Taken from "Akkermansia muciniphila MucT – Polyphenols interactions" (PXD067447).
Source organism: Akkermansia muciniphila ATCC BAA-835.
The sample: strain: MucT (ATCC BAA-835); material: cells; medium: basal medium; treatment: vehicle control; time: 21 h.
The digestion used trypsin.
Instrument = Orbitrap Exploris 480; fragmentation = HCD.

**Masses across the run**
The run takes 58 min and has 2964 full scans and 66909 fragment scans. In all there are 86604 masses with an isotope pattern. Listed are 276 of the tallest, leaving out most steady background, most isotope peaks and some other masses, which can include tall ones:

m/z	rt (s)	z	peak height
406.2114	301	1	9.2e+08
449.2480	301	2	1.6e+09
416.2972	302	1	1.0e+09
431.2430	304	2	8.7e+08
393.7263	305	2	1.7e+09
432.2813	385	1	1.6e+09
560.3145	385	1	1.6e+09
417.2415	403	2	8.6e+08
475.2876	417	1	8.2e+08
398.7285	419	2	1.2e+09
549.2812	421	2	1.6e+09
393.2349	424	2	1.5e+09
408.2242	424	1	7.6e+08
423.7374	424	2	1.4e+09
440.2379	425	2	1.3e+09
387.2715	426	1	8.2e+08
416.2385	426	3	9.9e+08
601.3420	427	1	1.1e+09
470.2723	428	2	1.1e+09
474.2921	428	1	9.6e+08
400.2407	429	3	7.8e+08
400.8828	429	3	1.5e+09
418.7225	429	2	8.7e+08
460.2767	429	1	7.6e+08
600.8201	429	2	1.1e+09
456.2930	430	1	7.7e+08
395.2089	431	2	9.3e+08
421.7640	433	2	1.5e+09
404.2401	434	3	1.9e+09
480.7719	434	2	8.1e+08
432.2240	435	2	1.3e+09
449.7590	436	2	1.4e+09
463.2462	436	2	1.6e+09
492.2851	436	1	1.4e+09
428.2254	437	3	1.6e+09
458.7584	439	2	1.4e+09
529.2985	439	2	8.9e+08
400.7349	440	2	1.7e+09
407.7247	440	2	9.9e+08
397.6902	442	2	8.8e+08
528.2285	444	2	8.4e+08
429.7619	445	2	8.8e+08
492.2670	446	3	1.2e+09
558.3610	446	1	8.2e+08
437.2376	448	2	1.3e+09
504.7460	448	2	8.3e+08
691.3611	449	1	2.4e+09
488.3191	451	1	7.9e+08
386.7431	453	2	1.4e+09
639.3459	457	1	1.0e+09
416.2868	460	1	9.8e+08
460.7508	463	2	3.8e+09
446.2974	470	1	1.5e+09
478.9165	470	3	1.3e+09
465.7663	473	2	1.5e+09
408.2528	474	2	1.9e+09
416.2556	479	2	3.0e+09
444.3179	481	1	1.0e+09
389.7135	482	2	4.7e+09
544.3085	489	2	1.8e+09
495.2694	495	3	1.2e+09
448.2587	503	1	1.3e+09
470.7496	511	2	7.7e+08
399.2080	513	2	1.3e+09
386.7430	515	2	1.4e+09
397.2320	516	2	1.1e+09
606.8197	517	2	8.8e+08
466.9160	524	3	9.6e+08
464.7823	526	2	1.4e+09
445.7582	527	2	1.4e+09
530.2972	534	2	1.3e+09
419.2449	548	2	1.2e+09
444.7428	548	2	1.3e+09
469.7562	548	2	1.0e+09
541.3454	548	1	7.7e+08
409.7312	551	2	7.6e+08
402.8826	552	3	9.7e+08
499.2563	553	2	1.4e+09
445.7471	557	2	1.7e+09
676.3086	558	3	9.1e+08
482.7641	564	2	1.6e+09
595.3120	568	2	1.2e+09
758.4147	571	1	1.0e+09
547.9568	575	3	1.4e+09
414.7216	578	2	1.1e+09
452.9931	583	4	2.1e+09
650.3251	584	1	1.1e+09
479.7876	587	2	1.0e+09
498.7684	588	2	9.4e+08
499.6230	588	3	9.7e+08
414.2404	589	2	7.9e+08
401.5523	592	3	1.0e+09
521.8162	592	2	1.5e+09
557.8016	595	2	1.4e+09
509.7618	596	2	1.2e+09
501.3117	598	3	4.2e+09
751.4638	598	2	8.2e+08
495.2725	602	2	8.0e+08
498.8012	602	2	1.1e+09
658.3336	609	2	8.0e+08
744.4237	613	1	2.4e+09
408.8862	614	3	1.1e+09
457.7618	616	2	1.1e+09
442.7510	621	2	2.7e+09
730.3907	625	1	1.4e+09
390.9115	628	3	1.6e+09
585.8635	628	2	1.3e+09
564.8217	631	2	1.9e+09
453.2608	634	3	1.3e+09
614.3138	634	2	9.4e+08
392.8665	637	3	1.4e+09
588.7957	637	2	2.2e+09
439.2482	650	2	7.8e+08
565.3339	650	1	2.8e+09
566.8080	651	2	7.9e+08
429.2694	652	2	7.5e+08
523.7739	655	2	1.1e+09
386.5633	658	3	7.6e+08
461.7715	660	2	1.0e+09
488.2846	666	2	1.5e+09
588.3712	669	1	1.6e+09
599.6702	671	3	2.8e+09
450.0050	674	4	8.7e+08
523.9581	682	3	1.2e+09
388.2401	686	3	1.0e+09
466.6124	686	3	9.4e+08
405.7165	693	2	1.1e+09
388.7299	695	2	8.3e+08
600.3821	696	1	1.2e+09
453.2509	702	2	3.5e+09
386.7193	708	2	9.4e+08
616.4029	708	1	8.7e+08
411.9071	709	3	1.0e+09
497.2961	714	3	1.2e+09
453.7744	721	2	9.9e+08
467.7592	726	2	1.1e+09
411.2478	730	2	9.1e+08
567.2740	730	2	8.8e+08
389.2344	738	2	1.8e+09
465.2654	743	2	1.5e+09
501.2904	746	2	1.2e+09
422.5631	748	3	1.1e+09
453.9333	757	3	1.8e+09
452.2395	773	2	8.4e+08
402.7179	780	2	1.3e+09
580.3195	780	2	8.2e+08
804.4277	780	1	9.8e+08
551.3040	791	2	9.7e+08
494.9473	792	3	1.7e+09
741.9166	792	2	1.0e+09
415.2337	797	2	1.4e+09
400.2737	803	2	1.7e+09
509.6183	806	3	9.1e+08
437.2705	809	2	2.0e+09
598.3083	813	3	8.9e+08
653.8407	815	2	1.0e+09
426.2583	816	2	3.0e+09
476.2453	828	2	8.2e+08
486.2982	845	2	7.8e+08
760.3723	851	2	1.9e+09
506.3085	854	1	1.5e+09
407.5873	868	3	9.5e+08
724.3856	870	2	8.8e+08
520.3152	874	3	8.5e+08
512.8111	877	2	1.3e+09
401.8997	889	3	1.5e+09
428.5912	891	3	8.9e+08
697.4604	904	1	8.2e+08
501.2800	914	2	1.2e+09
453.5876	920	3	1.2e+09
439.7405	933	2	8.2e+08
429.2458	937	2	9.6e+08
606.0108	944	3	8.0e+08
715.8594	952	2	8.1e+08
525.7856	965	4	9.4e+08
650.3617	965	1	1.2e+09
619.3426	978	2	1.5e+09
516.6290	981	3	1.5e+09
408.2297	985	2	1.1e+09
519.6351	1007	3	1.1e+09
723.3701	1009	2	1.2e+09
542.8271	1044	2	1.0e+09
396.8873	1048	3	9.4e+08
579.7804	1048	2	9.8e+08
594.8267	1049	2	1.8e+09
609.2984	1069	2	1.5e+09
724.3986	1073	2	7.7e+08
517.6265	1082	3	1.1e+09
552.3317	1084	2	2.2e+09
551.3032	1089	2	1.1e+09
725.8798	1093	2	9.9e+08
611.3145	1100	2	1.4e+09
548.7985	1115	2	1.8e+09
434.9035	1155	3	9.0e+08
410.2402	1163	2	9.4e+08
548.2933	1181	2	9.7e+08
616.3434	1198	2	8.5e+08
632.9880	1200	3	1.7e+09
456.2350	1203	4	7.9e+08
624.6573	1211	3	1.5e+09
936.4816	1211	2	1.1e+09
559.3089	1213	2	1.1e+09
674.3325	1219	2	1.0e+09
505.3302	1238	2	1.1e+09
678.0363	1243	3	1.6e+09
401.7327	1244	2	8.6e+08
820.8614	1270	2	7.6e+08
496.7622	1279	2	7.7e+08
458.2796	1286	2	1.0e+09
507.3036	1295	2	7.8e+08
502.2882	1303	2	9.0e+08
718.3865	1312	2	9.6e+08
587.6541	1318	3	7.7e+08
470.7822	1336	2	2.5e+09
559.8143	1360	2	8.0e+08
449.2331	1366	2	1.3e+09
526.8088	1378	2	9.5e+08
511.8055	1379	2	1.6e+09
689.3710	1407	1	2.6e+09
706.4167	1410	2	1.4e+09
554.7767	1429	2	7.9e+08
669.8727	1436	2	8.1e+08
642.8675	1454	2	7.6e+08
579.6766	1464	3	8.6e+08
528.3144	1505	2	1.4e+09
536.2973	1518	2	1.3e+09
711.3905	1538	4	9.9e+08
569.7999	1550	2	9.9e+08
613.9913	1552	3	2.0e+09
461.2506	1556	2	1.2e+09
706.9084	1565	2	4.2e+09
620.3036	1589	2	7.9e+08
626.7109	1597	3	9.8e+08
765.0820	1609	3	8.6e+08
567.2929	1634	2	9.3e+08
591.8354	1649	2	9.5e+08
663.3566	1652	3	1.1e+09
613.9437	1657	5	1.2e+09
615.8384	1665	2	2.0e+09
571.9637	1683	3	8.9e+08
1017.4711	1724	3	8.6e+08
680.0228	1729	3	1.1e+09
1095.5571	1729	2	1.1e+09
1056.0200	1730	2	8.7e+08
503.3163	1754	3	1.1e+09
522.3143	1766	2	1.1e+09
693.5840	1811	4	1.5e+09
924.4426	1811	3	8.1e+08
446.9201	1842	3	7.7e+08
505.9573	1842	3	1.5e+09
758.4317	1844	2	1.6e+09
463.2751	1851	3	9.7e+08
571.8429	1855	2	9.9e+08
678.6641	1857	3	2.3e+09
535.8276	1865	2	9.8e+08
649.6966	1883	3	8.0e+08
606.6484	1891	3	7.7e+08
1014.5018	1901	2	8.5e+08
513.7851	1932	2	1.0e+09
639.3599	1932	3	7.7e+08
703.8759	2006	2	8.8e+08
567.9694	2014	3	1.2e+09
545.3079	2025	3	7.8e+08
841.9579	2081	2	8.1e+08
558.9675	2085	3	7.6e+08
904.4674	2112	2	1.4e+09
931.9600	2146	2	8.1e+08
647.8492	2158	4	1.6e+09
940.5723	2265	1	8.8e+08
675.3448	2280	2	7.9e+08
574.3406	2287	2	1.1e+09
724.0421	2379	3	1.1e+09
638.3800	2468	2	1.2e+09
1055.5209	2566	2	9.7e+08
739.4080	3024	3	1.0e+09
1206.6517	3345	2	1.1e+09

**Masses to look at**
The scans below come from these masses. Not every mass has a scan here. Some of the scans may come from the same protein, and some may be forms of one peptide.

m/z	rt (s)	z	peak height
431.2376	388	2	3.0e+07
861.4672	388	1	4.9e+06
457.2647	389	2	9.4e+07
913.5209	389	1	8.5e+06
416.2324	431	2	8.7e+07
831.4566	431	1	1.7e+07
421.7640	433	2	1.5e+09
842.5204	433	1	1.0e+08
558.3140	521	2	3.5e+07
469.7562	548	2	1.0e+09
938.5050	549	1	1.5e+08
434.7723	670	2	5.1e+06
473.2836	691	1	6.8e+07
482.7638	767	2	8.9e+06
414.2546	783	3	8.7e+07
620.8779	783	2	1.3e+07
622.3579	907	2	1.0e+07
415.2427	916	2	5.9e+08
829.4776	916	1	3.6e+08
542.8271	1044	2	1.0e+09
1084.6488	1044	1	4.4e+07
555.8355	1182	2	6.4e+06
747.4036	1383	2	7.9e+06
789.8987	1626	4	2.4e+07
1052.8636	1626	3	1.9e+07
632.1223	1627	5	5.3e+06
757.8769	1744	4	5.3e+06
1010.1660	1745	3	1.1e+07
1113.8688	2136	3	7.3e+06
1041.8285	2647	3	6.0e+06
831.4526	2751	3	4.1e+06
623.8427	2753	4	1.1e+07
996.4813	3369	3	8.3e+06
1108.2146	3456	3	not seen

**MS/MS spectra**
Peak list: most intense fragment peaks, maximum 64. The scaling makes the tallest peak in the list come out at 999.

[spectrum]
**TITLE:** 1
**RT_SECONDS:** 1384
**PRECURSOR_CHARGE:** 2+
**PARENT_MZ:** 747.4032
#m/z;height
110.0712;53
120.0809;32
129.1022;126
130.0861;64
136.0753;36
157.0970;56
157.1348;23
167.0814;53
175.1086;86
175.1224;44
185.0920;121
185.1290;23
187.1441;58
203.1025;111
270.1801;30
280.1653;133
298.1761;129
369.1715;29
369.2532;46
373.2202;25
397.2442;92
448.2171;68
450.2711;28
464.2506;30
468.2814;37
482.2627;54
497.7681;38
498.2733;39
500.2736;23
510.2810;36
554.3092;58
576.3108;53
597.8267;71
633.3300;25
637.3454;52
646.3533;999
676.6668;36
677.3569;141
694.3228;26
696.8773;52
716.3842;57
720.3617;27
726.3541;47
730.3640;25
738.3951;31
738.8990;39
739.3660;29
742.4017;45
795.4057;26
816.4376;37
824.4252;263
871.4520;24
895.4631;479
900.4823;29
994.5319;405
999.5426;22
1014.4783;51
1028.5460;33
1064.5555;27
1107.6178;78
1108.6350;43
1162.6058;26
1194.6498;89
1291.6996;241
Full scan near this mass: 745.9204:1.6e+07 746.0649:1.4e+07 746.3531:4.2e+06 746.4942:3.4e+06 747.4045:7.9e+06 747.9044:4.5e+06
Suggested sequence: TTPSIVAFTKSGER
Reliability: 99%
Annotation:
448.2171: y_4
576.3108: y_5
677.3569: y_6
824.4252: y_7
895.4631: y_8
994.5319: y_9
497.7681: y_9++
1107.6178: y_10
554.3092: y_10++
1194.6498: y_11
597.8267: y_11++
1291.6996: y_12
646.3533: y_12++
696.8773: y_13++
203.1025: b_2
500.2736: b_5
637.3454: y_12-H2O++
185.0920: b_2-H2O
482.2627: b_5-H2O
900.4823: b_9-H2O
175.1086: a_2
738.3951: p-H2O++
280.1653: int PSI-H2O
298.1761: int PSI
397.2442: int PSIV
464.2506: int FTKS
468.2814: int PSIVA
120.0809: immonium F
498.2733: y_9++ M+1
738.8990: p-H2O++ M+1

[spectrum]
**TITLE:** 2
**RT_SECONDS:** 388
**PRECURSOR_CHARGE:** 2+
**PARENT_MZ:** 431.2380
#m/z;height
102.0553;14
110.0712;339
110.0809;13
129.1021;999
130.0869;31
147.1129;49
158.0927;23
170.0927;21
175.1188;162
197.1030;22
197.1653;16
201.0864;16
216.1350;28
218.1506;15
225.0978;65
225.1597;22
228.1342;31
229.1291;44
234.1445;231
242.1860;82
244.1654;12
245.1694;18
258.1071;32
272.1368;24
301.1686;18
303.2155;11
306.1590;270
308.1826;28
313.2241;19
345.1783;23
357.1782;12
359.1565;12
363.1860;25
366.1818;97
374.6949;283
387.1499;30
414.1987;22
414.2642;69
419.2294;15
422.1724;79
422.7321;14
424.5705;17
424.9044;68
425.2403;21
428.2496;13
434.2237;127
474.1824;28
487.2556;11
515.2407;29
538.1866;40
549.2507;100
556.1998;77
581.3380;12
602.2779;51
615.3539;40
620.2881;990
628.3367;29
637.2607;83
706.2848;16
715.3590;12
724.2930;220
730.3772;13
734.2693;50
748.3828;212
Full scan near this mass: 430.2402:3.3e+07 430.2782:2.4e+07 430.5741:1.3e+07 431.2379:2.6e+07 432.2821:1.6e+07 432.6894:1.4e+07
Suggested sequence: LKADAESK
Reliability: 99%
Annotation:
147.1129: y_1
234.1445: y_2
363.1860: y_3
434.2237: y_4
549.2507: y_5
620.2881: y_6
748.3828: y_7
374.6949: y_7++
242.1860: b_2
313.2241: b_3
428.2496: b_4
715.3590: b_7
129.1021: y_1-H2O
130.0869: y_1-NH3
216.1350: y_2-H2O
345.1783: y_3-H2O
602.2779: y_6-H2O
730.3772: y_7-H2O
366.1818: y_7-NH3++
225.1597: b_2-NH3
201.0864: int AE
258.1071: int ADA
387.1499: int ADAE
102.0553: immonium E

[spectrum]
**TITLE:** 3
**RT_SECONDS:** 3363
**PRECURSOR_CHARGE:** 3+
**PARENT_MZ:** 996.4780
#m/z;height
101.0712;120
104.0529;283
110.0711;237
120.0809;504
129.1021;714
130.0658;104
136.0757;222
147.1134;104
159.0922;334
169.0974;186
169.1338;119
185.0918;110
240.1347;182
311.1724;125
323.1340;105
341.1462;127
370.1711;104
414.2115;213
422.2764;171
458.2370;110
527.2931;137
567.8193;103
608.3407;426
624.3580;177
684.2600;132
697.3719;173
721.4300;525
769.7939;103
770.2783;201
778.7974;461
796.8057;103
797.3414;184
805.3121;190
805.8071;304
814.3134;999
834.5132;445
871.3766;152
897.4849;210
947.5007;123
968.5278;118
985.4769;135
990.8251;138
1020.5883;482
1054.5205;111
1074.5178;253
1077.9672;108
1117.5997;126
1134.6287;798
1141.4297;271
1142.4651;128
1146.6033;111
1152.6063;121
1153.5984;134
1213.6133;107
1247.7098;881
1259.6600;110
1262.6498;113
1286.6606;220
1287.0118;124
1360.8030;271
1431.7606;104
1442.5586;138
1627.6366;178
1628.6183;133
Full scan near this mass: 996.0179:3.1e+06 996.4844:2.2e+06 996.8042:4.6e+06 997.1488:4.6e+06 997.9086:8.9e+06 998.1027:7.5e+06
Suggested sequence: ASDGDTHLGGDDWDNAIINWIIGEFKK
Reliability: 99%
Annotation:
147.1134: y_1
422.2764: y_3
608.3407: y_5
721.4300: y_6
834.5132: y_7
1020.5883: y_8
1134.6287: y_9
567.8193: y_9++
1247.7098: y_10
624.3580: y_10++
1360.8030: y_11
1152.6063: y_20++
684.2600: b_7
797.3414: b_8
1141.4297: b_12
1442.5586: b_14
778.7974: b_15++
1627.6366: b_16
814.3134: b_16++
129.1021: y_1-H2O
1117.5997: y_9-NH3
1262.6498: y_22-H2O++
769.7939: b_15-H2O++
770.2783: b_15-NH3++
805.3121: b_16-H2O++
805.8071: b_16-NH3++
414.2115: int INW
110.0711: immonium H
120.0809: immonium F
159.0922: immonium W

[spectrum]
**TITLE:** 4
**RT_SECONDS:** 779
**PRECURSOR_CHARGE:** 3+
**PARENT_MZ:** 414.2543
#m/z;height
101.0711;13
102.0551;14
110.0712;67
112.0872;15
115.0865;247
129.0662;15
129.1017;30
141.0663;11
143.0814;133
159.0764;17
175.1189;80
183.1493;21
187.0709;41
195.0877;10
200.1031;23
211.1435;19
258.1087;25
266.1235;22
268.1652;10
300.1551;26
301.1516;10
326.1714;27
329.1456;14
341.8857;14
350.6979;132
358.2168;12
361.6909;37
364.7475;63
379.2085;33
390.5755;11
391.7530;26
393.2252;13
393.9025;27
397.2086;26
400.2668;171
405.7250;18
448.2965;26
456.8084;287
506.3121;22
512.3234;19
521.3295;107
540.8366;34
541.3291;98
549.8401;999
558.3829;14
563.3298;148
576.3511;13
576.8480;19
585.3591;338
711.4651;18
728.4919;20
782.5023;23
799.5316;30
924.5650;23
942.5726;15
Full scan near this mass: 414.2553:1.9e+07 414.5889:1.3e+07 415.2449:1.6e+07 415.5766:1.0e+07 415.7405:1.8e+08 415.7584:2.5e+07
Suggested sequence: AAGEIAGLKVRR
Reliability: 99%
Annotation:
175.1189: y_1
558.3829: y_4
728.4919: y_6
364.7475: y_6++
799.5316: y_7
400.2668: y_7++
456.8084: y_8++
521.3295: y_9++
549.8401: y_10++
585.3591: y_11++
390.5755: y_11+++
143.0814: b_2
200.1031: b_3
329.1456: b_4
711.4651: y_6-NH3
782.5023: y_7-NH3
391.7530: y_7-NH3++
448.2965: y_8-NH3++
512.3234: y_9-H2O++
540.8366: y_10-H2O++
541.3291: y_10-NH3++
576.3511: y_11-H2O++
576.8480: y_11-NH3++
115.0865: a_2
301.1516: a_4
101.0711: int AG-CO
129.0662: int AG
159.0764: int GE-CO
187.0709: int GE
258.1087: int AGE
300.1551: int GEI
102.0551: immonium E
112.0872: immonium R-NH3

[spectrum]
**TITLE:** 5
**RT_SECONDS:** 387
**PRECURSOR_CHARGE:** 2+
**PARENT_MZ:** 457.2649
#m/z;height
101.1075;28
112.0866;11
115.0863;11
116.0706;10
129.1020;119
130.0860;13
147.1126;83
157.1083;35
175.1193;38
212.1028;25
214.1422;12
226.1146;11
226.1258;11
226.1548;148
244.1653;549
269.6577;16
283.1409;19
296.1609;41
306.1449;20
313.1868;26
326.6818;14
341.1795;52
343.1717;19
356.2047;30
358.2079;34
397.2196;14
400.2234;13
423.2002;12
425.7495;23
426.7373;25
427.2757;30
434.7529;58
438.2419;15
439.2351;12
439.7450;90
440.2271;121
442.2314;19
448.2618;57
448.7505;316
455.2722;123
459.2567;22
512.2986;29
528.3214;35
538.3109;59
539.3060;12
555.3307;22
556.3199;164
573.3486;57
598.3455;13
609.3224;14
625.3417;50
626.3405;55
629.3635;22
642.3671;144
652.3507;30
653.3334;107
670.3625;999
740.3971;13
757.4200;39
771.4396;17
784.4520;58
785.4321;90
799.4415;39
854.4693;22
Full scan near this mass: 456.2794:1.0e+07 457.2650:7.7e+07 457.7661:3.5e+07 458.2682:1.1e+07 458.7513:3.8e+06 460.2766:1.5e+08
Suggested sequence: RQAVTNPK
Reliability: 99%
Annotation:
147.1126: y_1
244.1653: y_2
358.2079: y_3
459.2567: y_4
629.3635: y_6
757.4200: y_7
356.2047: b_3
455.2722: b_4
556.3199: b_5
670.3625: b_6
129.1020: y_1-H2O
130.0860: y_1-NH3
226.1548: y_2-H2O
341.1795: y_3-NH3
442.2314: y_4-NH3
740.3971: y_7-NH3
438.2419: b_4-NH3
538.3109: b_5-H2O
269.6577: b_5-H2O++
652.3507: b_6-H2O
653.3334: b_6-NH3
326.6818: b_6-H2O++
427.2757: a_4
528.3214: a_5
642.3671: a_6
448.2618: p-H2O++
448.7505: p-NH3++
212.1028: int NP
101.1075: immonium K
112.0866: immonium R-NH3

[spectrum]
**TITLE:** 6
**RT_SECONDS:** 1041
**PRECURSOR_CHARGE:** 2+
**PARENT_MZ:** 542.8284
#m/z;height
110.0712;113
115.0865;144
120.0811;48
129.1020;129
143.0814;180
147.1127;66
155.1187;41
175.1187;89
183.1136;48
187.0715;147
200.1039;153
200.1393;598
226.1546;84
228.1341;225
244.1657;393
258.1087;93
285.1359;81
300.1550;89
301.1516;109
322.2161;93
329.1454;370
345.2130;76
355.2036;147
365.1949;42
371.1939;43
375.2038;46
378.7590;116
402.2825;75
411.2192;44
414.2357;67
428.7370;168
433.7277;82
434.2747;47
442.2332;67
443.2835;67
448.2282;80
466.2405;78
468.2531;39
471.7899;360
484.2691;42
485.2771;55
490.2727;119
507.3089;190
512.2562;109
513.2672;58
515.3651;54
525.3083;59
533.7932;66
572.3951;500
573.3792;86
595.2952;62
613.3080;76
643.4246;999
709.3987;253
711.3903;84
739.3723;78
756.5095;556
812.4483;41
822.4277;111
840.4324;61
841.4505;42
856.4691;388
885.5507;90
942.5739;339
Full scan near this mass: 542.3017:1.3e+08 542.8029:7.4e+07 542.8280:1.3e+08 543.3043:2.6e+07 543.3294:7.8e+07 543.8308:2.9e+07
Against scan 4, the neutral mass is about 156.10 Da lighter. Shared peaks include that scan's b_2, b_3, b_4 and y_1. Moved by the same mass, divided by the ion's charge: scan 4's y_4 to 402.2825 (y_3 here), y_7 to 643.4246 (y_6 here), y_7++ to 322.2161 (y_6++ here), y_8++ to 378.7590 (y_7++ here), y_9++ to 443.2835 (y_8++ here).
Suggested sequence: AAGEIAGLKVR
Reliability: 99%
Annotation:
175.1187: y_1
402.2825: y_3
515.3651: y_4
643.4246: y_6
322.2161: y_6++
756.5095: y_7
378.7590: y_7++
885.5507: y_8
443.2835: y_8++
942.5739: y_9
471.7899: y_9++
507.3089: y_10++
143.0814: b_2
200.1039: b_3
329.1454: b_4
442.2332: b_5
513.2672: b_6
434.2747: y_8-H2O++
115.0865: a_2
301.1516: a_4
414.2357: a_5
187.0715: int GE
258.1087: int AGE
300.1550: int GEI
371.1939: int AGEI
Probably mixed in: NIFHGGITPK (2+), giving y_1 147.1127, b_2 228.1341, y_2 244.1657, y_3 345.2130, b_3 375.2038, y_7 709.3987, b_8 840.4324, y_8 856.4691

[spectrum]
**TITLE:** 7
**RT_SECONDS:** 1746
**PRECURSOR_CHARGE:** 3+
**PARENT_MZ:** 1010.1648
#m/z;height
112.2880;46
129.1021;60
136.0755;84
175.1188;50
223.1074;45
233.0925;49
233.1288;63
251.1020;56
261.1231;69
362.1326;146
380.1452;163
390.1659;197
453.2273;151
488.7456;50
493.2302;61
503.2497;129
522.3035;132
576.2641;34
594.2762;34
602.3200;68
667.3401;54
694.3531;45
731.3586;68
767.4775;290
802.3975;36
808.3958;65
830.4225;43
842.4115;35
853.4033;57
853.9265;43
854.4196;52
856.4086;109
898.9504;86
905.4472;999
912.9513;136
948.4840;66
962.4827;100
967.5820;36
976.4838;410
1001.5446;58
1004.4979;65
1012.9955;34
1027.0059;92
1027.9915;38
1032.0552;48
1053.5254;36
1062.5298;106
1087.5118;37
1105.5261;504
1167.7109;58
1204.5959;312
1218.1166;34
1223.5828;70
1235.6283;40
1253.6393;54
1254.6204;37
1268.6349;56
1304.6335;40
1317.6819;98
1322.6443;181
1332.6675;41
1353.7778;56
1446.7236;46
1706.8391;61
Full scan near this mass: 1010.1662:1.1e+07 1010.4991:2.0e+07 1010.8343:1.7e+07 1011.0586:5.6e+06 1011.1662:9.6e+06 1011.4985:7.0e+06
Suggested sequence: YSELTEEDKKVPYEIVEAPNGDAYIR
Reliability: 99%
Annotation:
175.1188: y_1
522.3035: y_4
694.3531: y_6
808.3958: y_7
905.4472: y_8
453.2273: y_8++
976.4838: y_9
488.7456: y_9++
1105.5261: y_10
1204.5959: y_11
1317.6819: y_12
1446.7236: y_13
1706.8391: y_15
853.9265: y_15++
1218.1166: y_21++
1268.6349: y_22++
251.1020: b_2
380.1452: b_3
493.2302: b_4
594.2762: b_5
1223.5828: b_10
1322.6443: b_11
856.4086: b_14++
912.9513: b_15++
962.4827: b_16++
1027.0059: b_17++
1062.5298: b_18++
1087.5118: y_10-H2O
233.0925: b_2-H2O
362.1326: b_3-H2O
576.2641: b_5-H2O
1304.6335: b_11-H2O
1053.5254: b_18-H2O++
223.1074: a_2
1004.4979: p-NH3+++
233.1288: int PY-CO
261.1231: int PY
390.1659: int PYE
503.2497: int PYEI
602.3200: int PYEIV
731.3586: int PYEIVE
136.0755: immonium Y

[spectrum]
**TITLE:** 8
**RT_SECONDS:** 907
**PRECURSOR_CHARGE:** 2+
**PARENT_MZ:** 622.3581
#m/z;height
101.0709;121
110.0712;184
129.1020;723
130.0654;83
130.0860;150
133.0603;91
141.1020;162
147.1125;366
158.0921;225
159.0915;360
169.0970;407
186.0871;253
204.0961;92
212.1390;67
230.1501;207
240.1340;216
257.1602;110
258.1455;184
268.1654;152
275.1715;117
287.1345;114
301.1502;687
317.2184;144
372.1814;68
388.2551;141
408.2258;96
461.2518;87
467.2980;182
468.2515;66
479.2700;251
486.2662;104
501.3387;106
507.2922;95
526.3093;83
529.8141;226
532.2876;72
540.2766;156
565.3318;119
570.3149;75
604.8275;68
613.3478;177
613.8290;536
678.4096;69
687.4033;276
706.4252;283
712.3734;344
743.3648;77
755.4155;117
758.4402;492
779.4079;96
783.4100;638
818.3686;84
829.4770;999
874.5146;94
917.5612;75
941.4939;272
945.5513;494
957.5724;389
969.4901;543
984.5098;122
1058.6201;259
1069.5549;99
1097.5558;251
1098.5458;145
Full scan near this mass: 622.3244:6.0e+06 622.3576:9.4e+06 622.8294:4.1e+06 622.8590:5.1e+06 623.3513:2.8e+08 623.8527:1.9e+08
Suggested sequence: NATKAAGEIAGLK
Reliability: 90%
Annotation:
147.1125: y_1
317.2184: y_3
388.2551: y_4
501.3387: y_5
687.4033: y_7
758.4402: y_8
829.4770: y_9
957.5724: y_10
1058.6201: y_11
529.8141: y_11++
565.3318: y_12++
186.0871: b_2
287.1345: b_3
486.2662: b_5
743.3648: b_8
984.5098: b_11
129.1020: y_1-H2O
130.0860: y_1-NH3
468.2515: b_5-H2O
540.2766: b_6-NH3
158.0921: a_2
613.3478: p-H2O++
Probably mixed in: KAPAVPAAPAAPAN (2+), giving y_1 133.0603, y_2 204.0961, y_3 301.1502, b_5 467.2980, b_8 706.4252, y_9 779.4079, b_10 874.5146, b_11 945.5513

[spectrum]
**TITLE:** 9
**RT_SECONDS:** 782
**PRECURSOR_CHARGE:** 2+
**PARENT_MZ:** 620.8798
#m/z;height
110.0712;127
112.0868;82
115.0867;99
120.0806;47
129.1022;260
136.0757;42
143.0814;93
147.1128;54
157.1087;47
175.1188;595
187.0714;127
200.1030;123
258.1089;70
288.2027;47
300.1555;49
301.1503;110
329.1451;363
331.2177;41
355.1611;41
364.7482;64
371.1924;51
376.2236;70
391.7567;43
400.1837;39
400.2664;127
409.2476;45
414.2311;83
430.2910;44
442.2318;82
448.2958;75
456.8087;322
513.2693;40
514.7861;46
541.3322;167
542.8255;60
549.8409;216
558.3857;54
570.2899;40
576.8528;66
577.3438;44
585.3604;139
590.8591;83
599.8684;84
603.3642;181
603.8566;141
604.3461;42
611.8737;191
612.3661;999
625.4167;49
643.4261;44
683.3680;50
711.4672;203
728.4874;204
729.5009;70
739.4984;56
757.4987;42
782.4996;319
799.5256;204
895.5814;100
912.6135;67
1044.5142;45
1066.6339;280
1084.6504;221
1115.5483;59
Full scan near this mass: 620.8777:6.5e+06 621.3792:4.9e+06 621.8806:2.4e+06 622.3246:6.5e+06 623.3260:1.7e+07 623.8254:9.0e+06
The same neutral mass as scan 4, in a different charge state and at about the same time. The peaks in common include scan 4's y_4, y_6, y_6++, y_7, y_7++, y_8++, y_10++ and y_11++.
Suggested sequence: AAGEIAGLKVRR
Reliability: 99%
Annotation:
175.1188: y_1
331.2177: y_2
430.2910: y_3
558.3857: y_4
728.4874: y_6
364.7482: y_6++
799.5256: y_7
400.2664: y_7++
912.6135: y_8
456.8087: y_8++
549.8409: y_10++
585.3604: y_11++
143.0814: b_2
200.1030: b_3
329.1451: b_4
442.2318: b_5
513.2693: b_6
570.2899: b_7
683.3680: b_8
1066.6339: b_11
157.1087: y_1-H2O
711.4672: y_6-NH3
782.4996: y_7-NH3
391.7567: y_7-NH3++
895.5814: y_8-NH3
448.2958: y_8-NH3++
541.3322: y_10-NH3++
576.8528: y_11-NH3++
115.0867: a_2
301.1503: a_4
611.8737: p-H2O++
612.3661: p-NH3++
187.0714: int GE
258.1089: int AGE
300.1555: int GEI
371.1924: int AGEI
112.0868: immonium R-NH3

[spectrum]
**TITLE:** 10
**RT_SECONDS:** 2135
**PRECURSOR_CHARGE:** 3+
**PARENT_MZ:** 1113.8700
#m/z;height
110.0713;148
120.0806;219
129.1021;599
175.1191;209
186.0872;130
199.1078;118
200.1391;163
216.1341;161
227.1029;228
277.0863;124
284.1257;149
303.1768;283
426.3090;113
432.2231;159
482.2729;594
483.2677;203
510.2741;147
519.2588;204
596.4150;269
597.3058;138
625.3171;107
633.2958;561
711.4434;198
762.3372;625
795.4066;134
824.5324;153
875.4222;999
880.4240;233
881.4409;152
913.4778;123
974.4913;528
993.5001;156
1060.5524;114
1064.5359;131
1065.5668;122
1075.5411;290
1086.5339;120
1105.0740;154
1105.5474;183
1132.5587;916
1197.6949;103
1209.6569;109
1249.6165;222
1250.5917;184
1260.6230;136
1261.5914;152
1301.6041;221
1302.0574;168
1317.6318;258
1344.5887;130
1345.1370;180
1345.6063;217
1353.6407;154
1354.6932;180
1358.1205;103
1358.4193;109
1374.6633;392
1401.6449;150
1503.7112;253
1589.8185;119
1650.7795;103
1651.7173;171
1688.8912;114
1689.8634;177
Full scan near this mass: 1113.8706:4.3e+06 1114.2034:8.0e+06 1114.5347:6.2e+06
Suggested sequence: AKILGIDLGTTNSCMAVM(+15.99)EGGQGTVLENSEGAR via the M+1 peak
Reliability: 98%
Annotation:
175.1191: y_1
303.1768: y_3
432.2231: y_4
519.2588: y_5
633.2958: y_6
762.3372: y_7
875.4222: y_8
974.4913: y_9
1075.5411: y_10
1132.5587: y_11
1260.6230: y_12
1317.6318: y_13
1374.6633: y_14
1503.7112: y_15
200.1391: b_2
426.3090: b_4
596.4150: b_6
711.4434: b_7
824.5324: b_8
1197.6949: b_12
1589.8185: b_16
795.4066: b_16++
1688.8912: b_17
1353.6407: b_27++
1345.1370: b_27-NH3++
186.0872: int GQ
277.0863: int M(+15.99)E

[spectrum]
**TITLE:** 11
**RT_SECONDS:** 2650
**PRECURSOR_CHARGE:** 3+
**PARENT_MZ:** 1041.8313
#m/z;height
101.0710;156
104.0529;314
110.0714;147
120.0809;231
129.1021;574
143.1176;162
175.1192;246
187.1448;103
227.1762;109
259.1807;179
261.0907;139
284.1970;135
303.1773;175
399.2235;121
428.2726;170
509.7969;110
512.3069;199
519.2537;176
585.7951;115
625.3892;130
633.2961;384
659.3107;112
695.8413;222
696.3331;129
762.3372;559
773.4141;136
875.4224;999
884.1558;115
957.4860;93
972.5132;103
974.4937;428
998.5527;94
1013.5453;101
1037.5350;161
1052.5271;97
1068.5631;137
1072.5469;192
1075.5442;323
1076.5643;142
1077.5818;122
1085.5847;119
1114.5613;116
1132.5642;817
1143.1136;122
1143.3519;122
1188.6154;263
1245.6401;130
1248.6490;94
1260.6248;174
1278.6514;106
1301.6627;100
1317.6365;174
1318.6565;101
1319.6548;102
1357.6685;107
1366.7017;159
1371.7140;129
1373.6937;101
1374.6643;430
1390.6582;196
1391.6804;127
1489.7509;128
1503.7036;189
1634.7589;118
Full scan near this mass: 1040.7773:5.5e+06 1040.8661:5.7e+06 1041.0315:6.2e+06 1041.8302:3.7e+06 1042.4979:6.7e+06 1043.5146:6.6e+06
Suggested sequence: ILGIDLGTTNSCMAVMEGGQGTVLENSEGAR
Reliability: 99%
Annotation:
175.1192: y_1
303.1773: y_3
519.2537: y_5
633.2961: y_6
762.3372: y_7
875.4224: y_8
974.4937: y_9
1075.5442: y_10
1132.5642: y_11
1260.6248: y_12
1317.6365: y_13
1374.6643: y_14
1503.7036: y_15
1634.7589: y_16
227.1762: b_2
284.1970: b_3
512.3069: b_5
625.3892: b_6
998.5527: b_10
1085.5847: b_11
1319.6548: b_13
1390.6582: b_14
1489.7509: b_15
1114.5613: y_11-H2O
1068.5631: b_11-NH3
261.0907: int ME
399.2235: int LGID
101.0710: immonium Q
104.0529: immonium M

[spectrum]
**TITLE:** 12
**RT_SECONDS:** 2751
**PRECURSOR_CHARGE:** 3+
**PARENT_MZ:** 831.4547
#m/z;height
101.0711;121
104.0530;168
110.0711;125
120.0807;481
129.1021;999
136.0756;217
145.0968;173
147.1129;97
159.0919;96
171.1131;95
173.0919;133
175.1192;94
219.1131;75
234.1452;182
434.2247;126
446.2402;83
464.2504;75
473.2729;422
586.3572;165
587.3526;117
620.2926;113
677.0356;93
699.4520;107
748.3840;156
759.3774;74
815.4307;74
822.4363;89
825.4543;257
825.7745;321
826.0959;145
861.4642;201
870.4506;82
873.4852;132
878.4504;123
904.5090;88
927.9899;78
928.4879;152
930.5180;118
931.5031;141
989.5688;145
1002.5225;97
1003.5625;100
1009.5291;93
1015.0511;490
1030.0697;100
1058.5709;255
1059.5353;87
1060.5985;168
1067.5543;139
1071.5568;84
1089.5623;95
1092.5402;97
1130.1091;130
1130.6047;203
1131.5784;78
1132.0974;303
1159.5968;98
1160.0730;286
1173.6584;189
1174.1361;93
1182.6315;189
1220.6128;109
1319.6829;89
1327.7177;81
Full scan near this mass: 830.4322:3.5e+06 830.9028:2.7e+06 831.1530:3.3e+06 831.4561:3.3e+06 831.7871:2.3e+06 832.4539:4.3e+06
Against scan 2, this peptide measures about 1630.88 Da heavier. The peaks in common include scan 2's y_1, y_2, y_4, y_6 and y_7.
Suggested sequence: KTFSPQEIASMVLAKLKADAESK
Reliability: 99%
Annotation:
147.1129: y_1
234.1452: y_2
434.2247: y_4
620.2926: y_6
748.3840: y_7
861.4642: y_8
989.5688: y_9
1060.5985: y_10
587.3526: y_11++
1015.0511: y_19++
1058.5709: y_20++
1132.0974: y_21++
1182.6315: y_22++
464.2504: b_4
931.5031: b_8
1002.5225: b_9
1089.5623: b_10
1220.6128: b_11
1319.6829: b_12
1030.0697: b_19++
1130.1091: b_21++
129.1021: y_1-H2O
173.0919: y_3-H2O++
1174.1361: y_22-NH3++
446.2402: b_4-H2O
1071.5568: b_10-H2O
825.4543: p-H2O+++
825.7745: p-NH3+++
101.0711: immonium Q
104.0530: immonium M
120.0807: immonium F
1130.6047: b_21++ M+1

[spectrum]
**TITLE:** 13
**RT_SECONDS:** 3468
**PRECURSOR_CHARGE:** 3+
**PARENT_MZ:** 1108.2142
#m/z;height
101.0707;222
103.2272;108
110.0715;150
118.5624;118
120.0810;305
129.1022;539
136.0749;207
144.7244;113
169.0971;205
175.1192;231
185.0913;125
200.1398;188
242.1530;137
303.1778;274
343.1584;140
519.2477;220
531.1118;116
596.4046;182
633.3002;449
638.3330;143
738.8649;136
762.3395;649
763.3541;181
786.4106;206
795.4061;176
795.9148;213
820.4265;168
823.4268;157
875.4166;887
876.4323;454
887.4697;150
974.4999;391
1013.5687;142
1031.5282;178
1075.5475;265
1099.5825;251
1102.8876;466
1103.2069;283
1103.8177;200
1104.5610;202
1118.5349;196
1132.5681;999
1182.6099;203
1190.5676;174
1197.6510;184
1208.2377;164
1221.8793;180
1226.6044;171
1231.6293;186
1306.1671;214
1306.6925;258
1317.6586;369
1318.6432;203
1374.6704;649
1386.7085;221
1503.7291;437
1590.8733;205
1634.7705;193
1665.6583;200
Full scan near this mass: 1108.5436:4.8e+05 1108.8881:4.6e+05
Against scan 11, the neutral mass is about 199.15 Da heavier. Shared peaks include scan 11's y_8, y_9, y_10, y_11, y_13, y_14, y_15 and y_16.
Suggested sequence: AKILGIDLGTTNSCMAVMEGGQGTVLENSEGAR
Reliability: 99%
Annotation:
175.1192: y_1
303.1778: y_3
519.2477: y_5
633.3002: y_6
762.3395: y_7
875.4166: y_8
974.4999: y_9
1075.5475: y_10
1132.5681: y_11
1317.6586: y_13
1374.6704: y_14
1503.7291: y_15
1634.7705: y_16
200.1398: b_2
596.4046: b_6
795.4061: b_16++
786.4106: b_16-H2O++
101.0707: immonium Q
795.9148: b_16++ M+1

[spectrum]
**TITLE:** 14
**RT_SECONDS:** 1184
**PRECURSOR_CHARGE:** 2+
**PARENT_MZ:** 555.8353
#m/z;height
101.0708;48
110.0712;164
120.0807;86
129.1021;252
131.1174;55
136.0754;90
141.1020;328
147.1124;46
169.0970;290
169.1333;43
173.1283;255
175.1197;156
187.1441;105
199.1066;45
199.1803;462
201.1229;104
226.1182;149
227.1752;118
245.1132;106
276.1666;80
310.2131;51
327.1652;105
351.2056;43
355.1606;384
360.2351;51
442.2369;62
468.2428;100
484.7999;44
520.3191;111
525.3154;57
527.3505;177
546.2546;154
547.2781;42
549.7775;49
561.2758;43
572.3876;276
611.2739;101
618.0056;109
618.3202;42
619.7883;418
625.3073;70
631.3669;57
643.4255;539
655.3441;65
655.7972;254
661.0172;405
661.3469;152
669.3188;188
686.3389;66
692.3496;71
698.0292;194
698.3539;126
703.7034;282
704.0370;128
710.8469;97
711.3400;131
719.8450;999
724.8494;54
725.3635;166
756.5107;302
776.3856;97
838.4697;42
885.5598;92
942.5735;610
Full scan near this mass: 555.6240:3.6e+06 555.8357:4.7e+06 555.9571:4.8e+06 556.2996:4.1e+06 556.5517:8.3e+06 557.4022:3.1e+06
Compared with scan 6, this peptide measures about 26.01 Da heavier. The peaks in common include scan 6's y_1, y_6, y_7, y_8 and y_9. Moved by the same mass: scan 6's b_2 to 169.0970, b_3 to 226.1182, b_4 to 355.1606, b_5 to 468.2428.
Suggested sequence: (+26.02)-AAGEIAGLKVR
Reliability: 60%
Not ruled out: something else (confidence 40%)
Annotation:
175.1197: y_1
572.3876: y_5
643.4255: y_6
756.5107: y_7
885.5598: y_8
942.5735: y_9
169.0970: b_2
226.1182: b_3
355.1606: b_4
468.2428: b_5
141.1020: a_2
327.1652: a_4

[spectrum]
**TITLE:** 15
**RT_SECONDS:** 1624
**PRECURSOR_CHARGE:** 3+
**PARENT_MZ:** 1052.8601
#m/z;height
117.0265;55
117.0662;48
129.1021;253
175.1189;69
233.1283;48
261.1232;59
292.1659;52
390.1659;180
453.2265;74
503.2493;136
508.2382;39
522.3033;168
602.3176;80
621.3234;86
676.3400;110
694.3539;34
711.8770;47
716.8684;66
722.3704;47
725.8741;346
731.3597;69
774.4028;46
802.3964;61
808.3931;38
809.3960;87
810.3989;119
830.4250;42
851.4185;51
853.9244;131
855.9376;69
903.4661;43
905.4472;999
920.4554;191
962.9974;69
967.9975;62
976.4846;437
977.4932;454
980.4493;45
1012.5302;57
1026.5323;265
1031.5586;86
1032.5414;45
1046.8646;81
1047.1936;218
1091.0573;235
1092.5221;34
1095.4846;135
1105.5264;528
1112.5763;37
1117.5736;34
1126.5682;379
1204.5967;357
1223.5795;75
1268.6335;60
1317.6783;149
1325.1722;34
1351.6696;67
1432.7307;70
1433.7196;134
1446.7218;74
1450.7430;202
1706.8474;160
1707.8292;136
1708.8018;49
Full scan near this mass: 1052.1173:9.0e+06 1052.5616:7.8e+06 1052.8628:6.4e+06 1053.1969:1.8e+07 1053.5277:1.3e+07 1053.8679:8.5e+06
Compared with scan 7, the neutral mass is about 128.09 Da heavier. Shared peaks include that scan's y_9, y_10, y_11, y_12, y_13, y_15, y_15++ and y_22++. Moved by the same mass: that scan's b_3 to 508.2382 (b_4 here), b_4 to 621.3234 (b_5 here), b_5 to 722.3704 (b_6 here), b_10 to 1351.6696 (b_11 here), b_11 to 1450.7430 (b_12 here).
Suggested sequence: KYSELTEEDKKVPYEIVEAPNGDAYIR
Reliability: 99%
Annotation:
175.1189: y_1
522.3033: y_4
694.3539: y_6
808.3931: y_7
905.4472: y_8
453.2265: y_8++
976.4846: y_9
1105.5264: y_10
1204.5967: y_11
1317.6783: y_12
1446.7218: y_13
1706.8474: y_15
853.9244: y_15++
903.4661: y_16++
1031.5586: y_18++
1268.6335: y_22++
1325.1722: y_23++
292.1659: b_2
508.2382: b_4
621.3234: b_5
722.3704: b_6
851.4185: b_7
980.4493: b_8
1095.4846: b_9
1223.5795: b_10
1351.6696: b_11
676.3400: b_11++
1450.7430: b_12
725.8741: b_12++
774.4028: b_13++
855.9376: b_14++
920.4554: b_15++
1026.5323: b_17++
1091.0573: b_18++
1126.5682: b_19++
1432.7307: b_12-H2O
1433.7196: b_12-NH3
716.8684: b_12-H2O++
967.9975: b_16-H2O++
1117.5736: b_19-H2O++
1046.8646: p-H2O+++
1047.1936: p-NH3+++
233.1283: int PY-CO
261.1232: int PY
390.1659: int PYE
503.2493: int PYEI
602.3176: int PYEIV
731.3597: int PYEIVE
977.4932: y_9 M+1

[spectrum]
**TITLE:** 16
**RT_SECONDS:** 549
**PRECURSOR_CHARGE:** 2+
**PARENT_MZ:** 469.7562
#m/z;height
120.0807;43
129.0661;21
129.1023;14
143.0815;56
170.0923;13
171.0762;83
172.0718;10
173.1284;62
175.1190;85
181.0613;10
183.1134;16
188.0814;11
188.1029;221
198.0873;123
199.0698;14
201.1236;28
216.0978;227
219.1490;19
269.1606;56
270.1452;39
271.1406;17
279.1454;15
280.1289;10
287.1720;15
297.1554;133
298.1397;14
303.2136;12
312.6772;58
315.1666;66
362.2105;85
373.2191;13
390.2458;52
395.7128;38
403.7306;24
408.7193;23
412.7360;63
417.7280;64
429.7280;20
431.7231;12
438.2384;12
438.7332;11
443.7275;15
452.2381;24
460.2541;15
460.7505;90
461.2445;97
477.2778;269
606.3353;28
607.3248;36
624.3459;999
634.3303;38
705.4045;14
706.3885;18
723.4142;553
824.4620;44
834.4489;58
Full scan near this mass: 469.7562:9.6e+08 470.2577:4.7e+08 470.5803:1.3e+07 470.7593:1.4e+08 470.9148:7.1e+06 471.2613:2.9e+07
Suggested sequence: NTVFSSKR
Reliability: 99%
Annotation:
175.1190: y_1
303.2136: y_2
390.2458: y_3
477.2778: y_4
624.3459: y_5
312.6772: y_5++
723.4142: y_6
362.2105: y_6++
824.4620: y_7
412.7360: y_7++
216.0978: b_2
315.1666: b_3
373.2191: y_3-NH3
460.2541: y_4-NH3
606.3353: y_5-H2O
607.3248: y_5-NH3
705.4045: y_6-H2O
706.3885: y_6-NH3
403.7306: y_7-H2O++
198.0873: b_2-H2O
199.0698: b_2-NH3
297.1554: b_3-H2O
298.1397: b_3-NH3
188.1029: a_2
287.1720: a_3
460.7505: p-H2O++
461.2445: p-NH3++
173.1284: int TV-CO
183.1134: int TV-H2O
201.1236: int TV
120.0807: immonium F

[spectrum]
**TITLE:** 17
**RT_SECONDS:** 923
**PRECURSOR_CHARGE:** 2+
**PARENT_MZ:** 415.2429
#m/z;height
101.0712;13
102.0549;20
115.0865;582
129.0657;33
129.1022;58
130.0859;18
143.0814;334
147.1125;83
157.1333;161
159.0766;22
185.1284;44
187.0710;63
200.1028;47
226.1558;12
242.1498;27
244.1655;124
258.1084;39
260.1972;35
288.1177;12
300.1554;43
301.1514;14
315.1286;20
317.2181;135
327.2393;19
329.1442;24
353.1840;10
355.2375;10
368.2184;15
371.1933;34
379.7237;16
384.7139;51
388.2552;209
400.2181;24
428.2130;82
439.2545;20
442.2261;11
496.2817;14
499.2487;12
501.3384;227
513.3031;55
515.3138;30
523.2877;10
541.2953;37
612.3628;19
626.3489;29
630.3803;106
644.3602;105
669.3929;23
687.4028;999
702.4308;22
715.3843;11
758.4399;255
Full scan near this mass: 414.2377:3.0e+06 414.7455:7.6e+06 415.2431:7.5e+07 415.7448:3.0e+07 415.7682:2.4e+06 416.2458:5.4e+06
Relative to scan 6, this peptide measures about 255.17 Da lighter. The peaks in common include scan 6's b_2, b_3, b_4 and b_5. Shifted by that mass: scan 6's y_3 to 147.1125 (y_1 here), y_4 to 260.1972 (y_2 here), y_6 to 388.2552 (y_4 here), y_7 to 501.3384 (y_5 here), y_8 to 630.3803 (y_6 here).
Suggested sequence: AAGEIAGLK
Reliability: 99%
Annotation:
147.1125: y_1
260.1972: y_2
317.2181: y_3
388.2552: y_4
501.3384: y_5
630.3803: y_6
687.4028: y_7
758.4399: y_8
379.7237: y_8++
143.0814: b_2
200.1028: b_3
329.1442: b_4
442.2261: b_5
129.1022: y_1-H2O
130.0859: y_1-NH3
669.3929: y_7-H2O
115.0865: a_2
301.1514: a_4
101.0712: int AG-CO
129.0657: int AG
157.1333: int IA-CO
159.0766: int GE-CO
185.1284: int IA
187.0710: int GE
242.1498: int IAG
258.1084: int AGE
300.1554: int GEI
371.1933: int AGEI
102.0549: immonium E

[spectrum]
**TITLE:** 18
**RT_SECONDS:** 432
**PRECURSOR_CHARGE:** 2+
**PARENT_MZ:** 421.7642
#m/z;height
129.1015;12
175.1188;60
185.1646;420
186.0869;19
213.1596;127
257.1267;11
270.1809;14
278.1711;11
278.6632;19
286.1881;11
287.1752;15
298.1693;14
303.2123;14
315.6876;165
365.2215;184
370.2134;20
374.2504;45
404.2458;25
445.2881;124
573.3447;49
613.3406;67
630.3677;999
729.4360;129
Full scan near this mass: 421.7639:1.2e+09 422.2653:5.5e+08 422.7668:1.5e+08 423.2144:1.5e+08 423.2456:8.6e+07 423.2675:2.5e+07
Suggested sequence: LVGQAAKR
Reliability: 99%
Annotation:
175.1188: y_1
303.2123: y_2
374.2504: y_3
445.2881: y_4
573.3447: y_5
287.1752: y_5++
630.3677: y_6
315.6876: y_6++
729.4360: y_7
365.2215: y_7++
213.1596: b_2
270.1809: b_3
286.1881: y_2-NH3
278.6632: y_5-NH3++
613.3406: y_6-NH3
185.1646: a_2
186.0869: int GQ
257.1267: int GQA

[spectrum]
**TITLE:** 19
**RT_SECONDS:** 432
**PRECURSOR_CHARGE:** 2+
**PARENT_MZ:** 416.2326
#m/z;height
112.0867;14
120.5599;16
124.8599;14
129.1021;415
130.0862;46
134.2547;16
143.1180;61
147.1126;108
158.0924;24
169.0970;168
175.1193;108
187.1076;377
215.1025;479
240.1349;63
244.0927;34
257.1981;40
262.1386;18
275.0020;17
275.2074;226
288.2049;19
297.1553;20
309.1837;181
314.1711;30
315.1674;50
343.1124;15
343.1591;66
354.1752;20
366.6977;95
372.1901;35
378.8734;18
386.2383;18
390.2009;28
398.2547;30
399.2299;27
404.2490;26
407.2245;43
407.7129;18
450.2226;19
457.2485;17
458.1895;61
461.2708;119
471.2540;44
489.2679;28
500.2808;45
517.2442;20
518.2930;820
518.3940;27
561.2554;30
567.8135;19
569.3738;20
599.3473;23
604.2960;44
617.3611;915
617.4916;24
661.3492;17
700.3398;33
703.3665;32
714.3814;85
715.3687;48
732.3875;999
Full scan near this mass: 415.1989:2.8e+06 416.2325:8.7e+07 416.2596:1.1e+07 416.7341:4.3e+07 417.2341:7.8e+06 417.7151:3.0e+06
Suggested sequence: VDVGGEKK
Reliability: 99%
Annotation:
147.1126: y_1
275.2074: y_2
404.2490: y_3
461.2708: y_4
518.2930: y_5
617.3611: y_6
309.1837: y_6++
732.3875: y_7
366.6977: y_7++
215.1025: b_2
314.1711: b_3
129.1021: y_1-H2O
130.0862: y_1-NH3
257.1981: y_2-H2O
386.2383: y_3-H2O
500.2808: y_5-H2O
599.3473: y_6-H2O
714.3814: y_7-H2O
187.1076: a_2
407.2245: p-H2O++
244.0927: int GGE
297.1553: int GEK-H2O
315.1674: int GEK
343.1591: int VGGE
372.1901: int GGEK

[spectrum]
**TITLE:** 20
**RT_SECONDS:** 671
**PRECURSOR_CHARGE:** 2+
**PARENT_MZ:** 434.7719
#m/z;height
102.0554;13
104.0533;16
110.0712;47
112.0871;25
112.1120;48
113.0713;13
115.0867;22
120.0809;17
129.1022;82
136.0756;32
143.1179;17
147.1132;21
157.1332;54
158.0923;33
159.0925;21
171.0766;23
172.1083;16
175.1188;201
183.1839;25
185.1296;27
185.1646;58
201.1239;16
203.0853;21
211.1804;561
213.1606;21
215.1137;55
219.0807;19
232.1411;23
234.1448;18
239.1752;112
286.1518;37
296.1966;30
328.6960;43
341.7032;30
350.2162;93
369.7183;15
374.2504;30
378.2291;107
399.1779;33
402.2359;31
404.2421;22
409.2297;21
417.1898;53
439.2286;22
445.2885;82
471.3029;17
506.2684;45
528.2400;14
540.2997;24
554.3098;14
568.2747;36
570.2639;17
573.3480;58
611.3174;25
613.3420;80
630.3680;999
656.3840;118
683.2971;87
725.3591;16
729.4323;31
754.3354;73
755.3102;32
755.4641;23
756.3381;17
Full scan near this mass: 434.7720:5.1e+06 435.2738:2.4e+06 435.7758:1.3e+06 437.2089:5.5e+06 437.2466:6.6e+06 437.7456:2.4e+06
Suggested sequence: no confident match

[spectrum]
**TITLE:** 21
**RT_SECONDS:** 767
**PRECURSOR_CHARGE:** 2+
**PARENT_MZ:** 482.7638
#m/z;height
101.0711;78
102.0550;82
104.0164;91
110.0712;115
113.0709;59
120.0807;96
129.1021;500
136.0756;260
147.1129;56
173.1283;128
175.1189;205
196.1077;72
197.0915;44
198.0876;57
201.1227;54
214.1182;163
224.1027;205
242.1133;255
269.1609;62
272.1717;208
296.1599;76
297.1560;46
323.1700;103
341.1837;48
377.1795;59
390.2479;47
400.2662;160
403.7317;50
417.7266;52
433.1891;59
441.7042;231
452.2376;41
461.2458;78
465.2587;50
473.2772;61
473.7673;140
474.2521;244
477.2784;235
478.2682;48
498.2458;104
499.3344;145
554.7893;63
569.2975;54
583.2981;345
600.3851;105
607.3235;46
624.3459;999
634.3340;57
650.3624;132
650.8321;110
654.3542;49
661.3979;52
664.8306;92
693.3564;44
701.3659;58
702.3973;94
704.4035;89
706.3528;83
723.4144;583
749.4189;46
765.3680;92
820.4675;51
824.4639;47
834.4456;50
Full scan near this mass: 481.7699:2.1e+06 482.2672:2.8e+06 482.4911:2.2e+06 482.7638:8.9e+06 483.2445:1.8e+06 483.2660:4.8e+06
Relative to scan 16, this peptide measures about 26.02 Da heavier. Recurring here: that scan's y_1, y_3, y_4, y_5, y_6 and y_7. Moved by the same mass: scan 16's b_2 to 242.1133, b_3 to 341.1837.
Suggested sequence: (+26.02)-NTVFSSKR
Reliability: 85%
Not ruled out: something else (confidence 15%)
Annotation:
175.1189: y_1
390.2479: y_3
477.2784: y_4
624.3459: y_5
723.4144: y_6
824.4639: y_7
242.1133: b_2
341.1837: b_3
607.3235: y_5-NH3
403.7317: y_7-H2O++
224.1027: b_2-H2O
323.1700: b_3-H2O
113.0709: a_1
214.1182: a_2
474.2521: p-NH3++
173.1283: int TV-CO
201.1227: int TV
120.0807: immonium F

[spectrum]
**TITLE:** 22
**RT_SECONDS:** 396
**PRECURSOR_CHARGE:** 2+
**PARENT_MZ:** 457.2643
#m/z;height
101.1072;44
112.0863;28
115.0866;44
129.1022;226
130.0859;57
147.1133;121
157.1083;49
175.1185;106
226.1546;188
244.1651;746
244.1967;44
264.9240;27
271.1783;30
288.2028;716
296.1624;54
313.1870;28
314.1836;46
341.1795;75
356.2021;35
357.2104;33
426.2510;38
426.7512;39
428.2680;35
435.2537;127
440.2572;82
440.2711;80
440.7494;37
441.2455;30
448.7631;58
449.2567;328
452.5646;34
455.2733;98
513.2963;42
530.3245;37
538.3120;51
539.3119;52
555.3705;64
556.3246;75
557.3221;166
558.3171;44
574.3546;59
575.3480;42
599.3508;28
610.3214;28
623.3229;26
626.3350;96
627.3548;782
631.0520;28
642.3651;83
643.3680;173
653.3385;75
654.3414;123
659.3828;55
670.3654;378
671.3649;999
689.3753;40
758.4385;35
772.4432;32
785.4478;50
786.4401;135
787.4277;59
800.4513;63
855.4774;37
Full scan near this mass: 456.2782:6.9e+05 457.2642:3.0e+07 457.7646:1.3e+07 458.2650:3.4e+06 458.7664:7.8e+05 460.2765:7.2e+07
The same precursor as scan 5 and at about the same time. The peaks in common include that scan's b_3, b_4, b_5, b_6, y_1 and y_2.
Suggested sequence: RQAVTNPK
Reliability: 99%
Annotation:
147.1133: y_1
244.1651: y_2
558.3171: y_5
356.2021: b_3
455.2733: b_4
556.3246: b_5
670.3654: b_6
129.1022: y_1-H2O
130.0859: y_1-NH3
226.1546: y_2-H2O
341.1795: y_3-NH3
441.2455: y_4-H2O
538.3120: b_5-H2O
653.3385: b_6-NH3
642.3651: a_6
101.1072: immonium K
112.0863: immonium R-NH3

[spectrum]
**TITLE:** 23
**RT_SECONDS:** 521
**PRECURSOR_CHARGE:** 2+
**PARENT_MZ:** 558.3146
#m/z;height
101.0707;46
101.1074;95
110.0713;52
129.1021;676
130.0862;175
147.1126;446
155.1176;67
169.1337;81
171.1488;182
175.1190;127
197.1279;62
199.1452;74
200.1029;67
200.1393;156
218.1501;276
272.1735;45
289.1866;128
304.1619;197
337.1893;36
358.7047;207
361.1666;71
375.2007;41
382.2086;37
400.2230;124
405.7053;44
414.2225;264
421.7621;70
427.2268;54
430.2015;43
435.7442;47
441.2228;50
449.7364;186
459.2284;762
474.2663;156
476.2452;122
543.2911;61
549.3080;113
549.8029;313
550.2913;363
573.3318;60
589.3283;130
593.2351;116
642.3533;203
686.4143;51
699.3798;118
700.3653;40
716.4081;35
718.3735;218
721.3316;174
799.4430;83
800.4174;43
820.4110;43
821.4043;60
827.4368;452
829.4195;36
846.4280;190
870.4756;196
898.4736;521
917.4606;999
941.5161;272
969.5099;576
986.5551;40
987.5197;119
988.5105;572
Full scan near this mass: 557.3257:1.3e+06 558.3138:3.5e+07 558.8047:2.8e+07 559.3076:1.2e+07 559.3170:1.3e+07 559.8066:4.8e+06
Suggested sequence: SGERLVGQAAK
Reliability: 99%
Annotation:
147.1126: y_1
218.1501: y_2
289.1866: y_3
474.2663: y_5
573.3318: y_6
686.4143: y_7
421.7621: y_8++
430.2015: b_4
543.2911: b_5
642.3533: b_6
699.3798: b_7
827.4368: b_8
414.2225: b_8++
898.4736: b_9
449.7364: b_9++
969.5099: b_10
129.1021: y_1-H2O
130.0862: y_1-NH3
200.1393: y_2-H2O
400.2230: y_4-NH3
405.7053: b_8-NH3++
441.2228: b_9-NH3++
476.2452: b_10-H2O++
799.4430: a_8
870.4756: a_9
941.5161: a_10
549.3080: p-H2O++
549.8029: p-NH3++
101.0707: immonium Q
101.1074: immonium K

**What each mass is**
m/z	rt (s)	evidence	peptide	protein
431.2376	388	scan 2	LKADAESK	dnaK
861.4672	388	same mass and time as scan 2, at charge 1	LKADAESK	dnaK
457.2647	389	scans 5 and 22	RQAVTNPK	dnaK
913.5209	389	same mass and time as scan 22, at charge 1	RQAVTNPK	dnaK
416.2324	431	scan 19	VDVGGEKK	dnaK
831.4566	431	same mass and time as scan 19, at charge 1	VDVGGEKK	dnaK
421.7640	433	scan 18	LVGQAAKR	dnaK
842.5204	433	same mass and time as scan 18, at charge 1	LVGQAAKR	dnaK
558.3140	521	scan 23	SGERLVGQAAK	dnaK
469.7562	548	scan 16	NTVFSSKR	dnaK
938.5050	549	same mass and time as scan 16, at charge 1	NTVFSSKR	dnaK
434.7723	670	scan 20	no label	-
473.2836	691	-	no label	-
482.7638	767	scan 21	(+26.02)-NTVFSSKR	dnaK
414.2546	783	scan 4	AAGEIAGLKVRR	dnaK
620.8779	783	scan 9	AAGEIAGLKVRR	dnaK
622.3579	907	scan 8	NATKAAGEIAGLK	dnaK
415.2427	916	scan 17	AAGEIAGLK	dnaK
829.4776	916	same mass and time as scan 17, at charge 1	AAGEIAGLK	dnaK
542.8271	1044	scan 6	AAGEIAGLKVR	dnaK
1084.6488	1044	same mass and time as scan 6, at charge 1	AAGEIAGLKVR	dnaK
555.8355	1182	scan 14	(+26.02)-AAGEIAGLKVR (uncertain)	dnaK, if the peptide is right
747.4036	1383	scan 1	TTPSIVAFTKSGER	dnaK
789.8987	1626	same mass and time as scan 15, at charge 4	KYSELTEEDKKVPYEIVEAPNGDAYIR	dnaK
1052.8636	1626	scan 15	KYSELTEEDKKVPYEIVEAPNGDAYIR	dnaK
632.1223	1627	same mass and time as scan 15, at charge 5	KYSELTEEDKKVPYEIVEAPNGDAYIR	dnaK
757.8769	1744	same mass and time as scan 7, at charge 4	YSELTEEDKKVPYEIVEAPNGDAYIR	dnaK
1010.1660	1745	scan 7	YSELTEEDKKVPYEIVEAPNGDAYIR	dnaK
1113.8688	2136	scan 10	AKILGIDLGTTNSCMAVM(+15.99)EGGQGTVLENSEGAR via the M+1 peak	dnaK
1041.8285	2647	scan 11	ILGIDLGTTNSCMAVMEGGQGTVLENSEGAR	dnaK
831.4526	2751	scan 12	KTFSPQEIASMVLAKLKADAESK	dnaK
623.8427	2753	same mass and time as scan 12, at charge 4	KTFSPQEIASMVLAKLKADAESK	dnaK
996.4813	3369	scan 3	ASDGDTHLGGDDWDNAIINWIIGEFKK	dnaK
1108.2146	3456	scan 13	AKILGIDLGTTNSCMAVMEGGQGTVLENSEGAR	dnaK

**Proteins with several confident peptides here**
- Scans 1, 2, 3, 4, 5, 6, 7, 8, 9, 10, 11, 12, 13, 15, 16, 17, 18, 19, 21, 22 and 23: 17 peptides of Chaperone protein DnaK (dnaK, B2UKV6). These scans cover residues 2-71, 76-132, 154-169 and 217-243 of its 642 residues. Scan 14 may belong here too.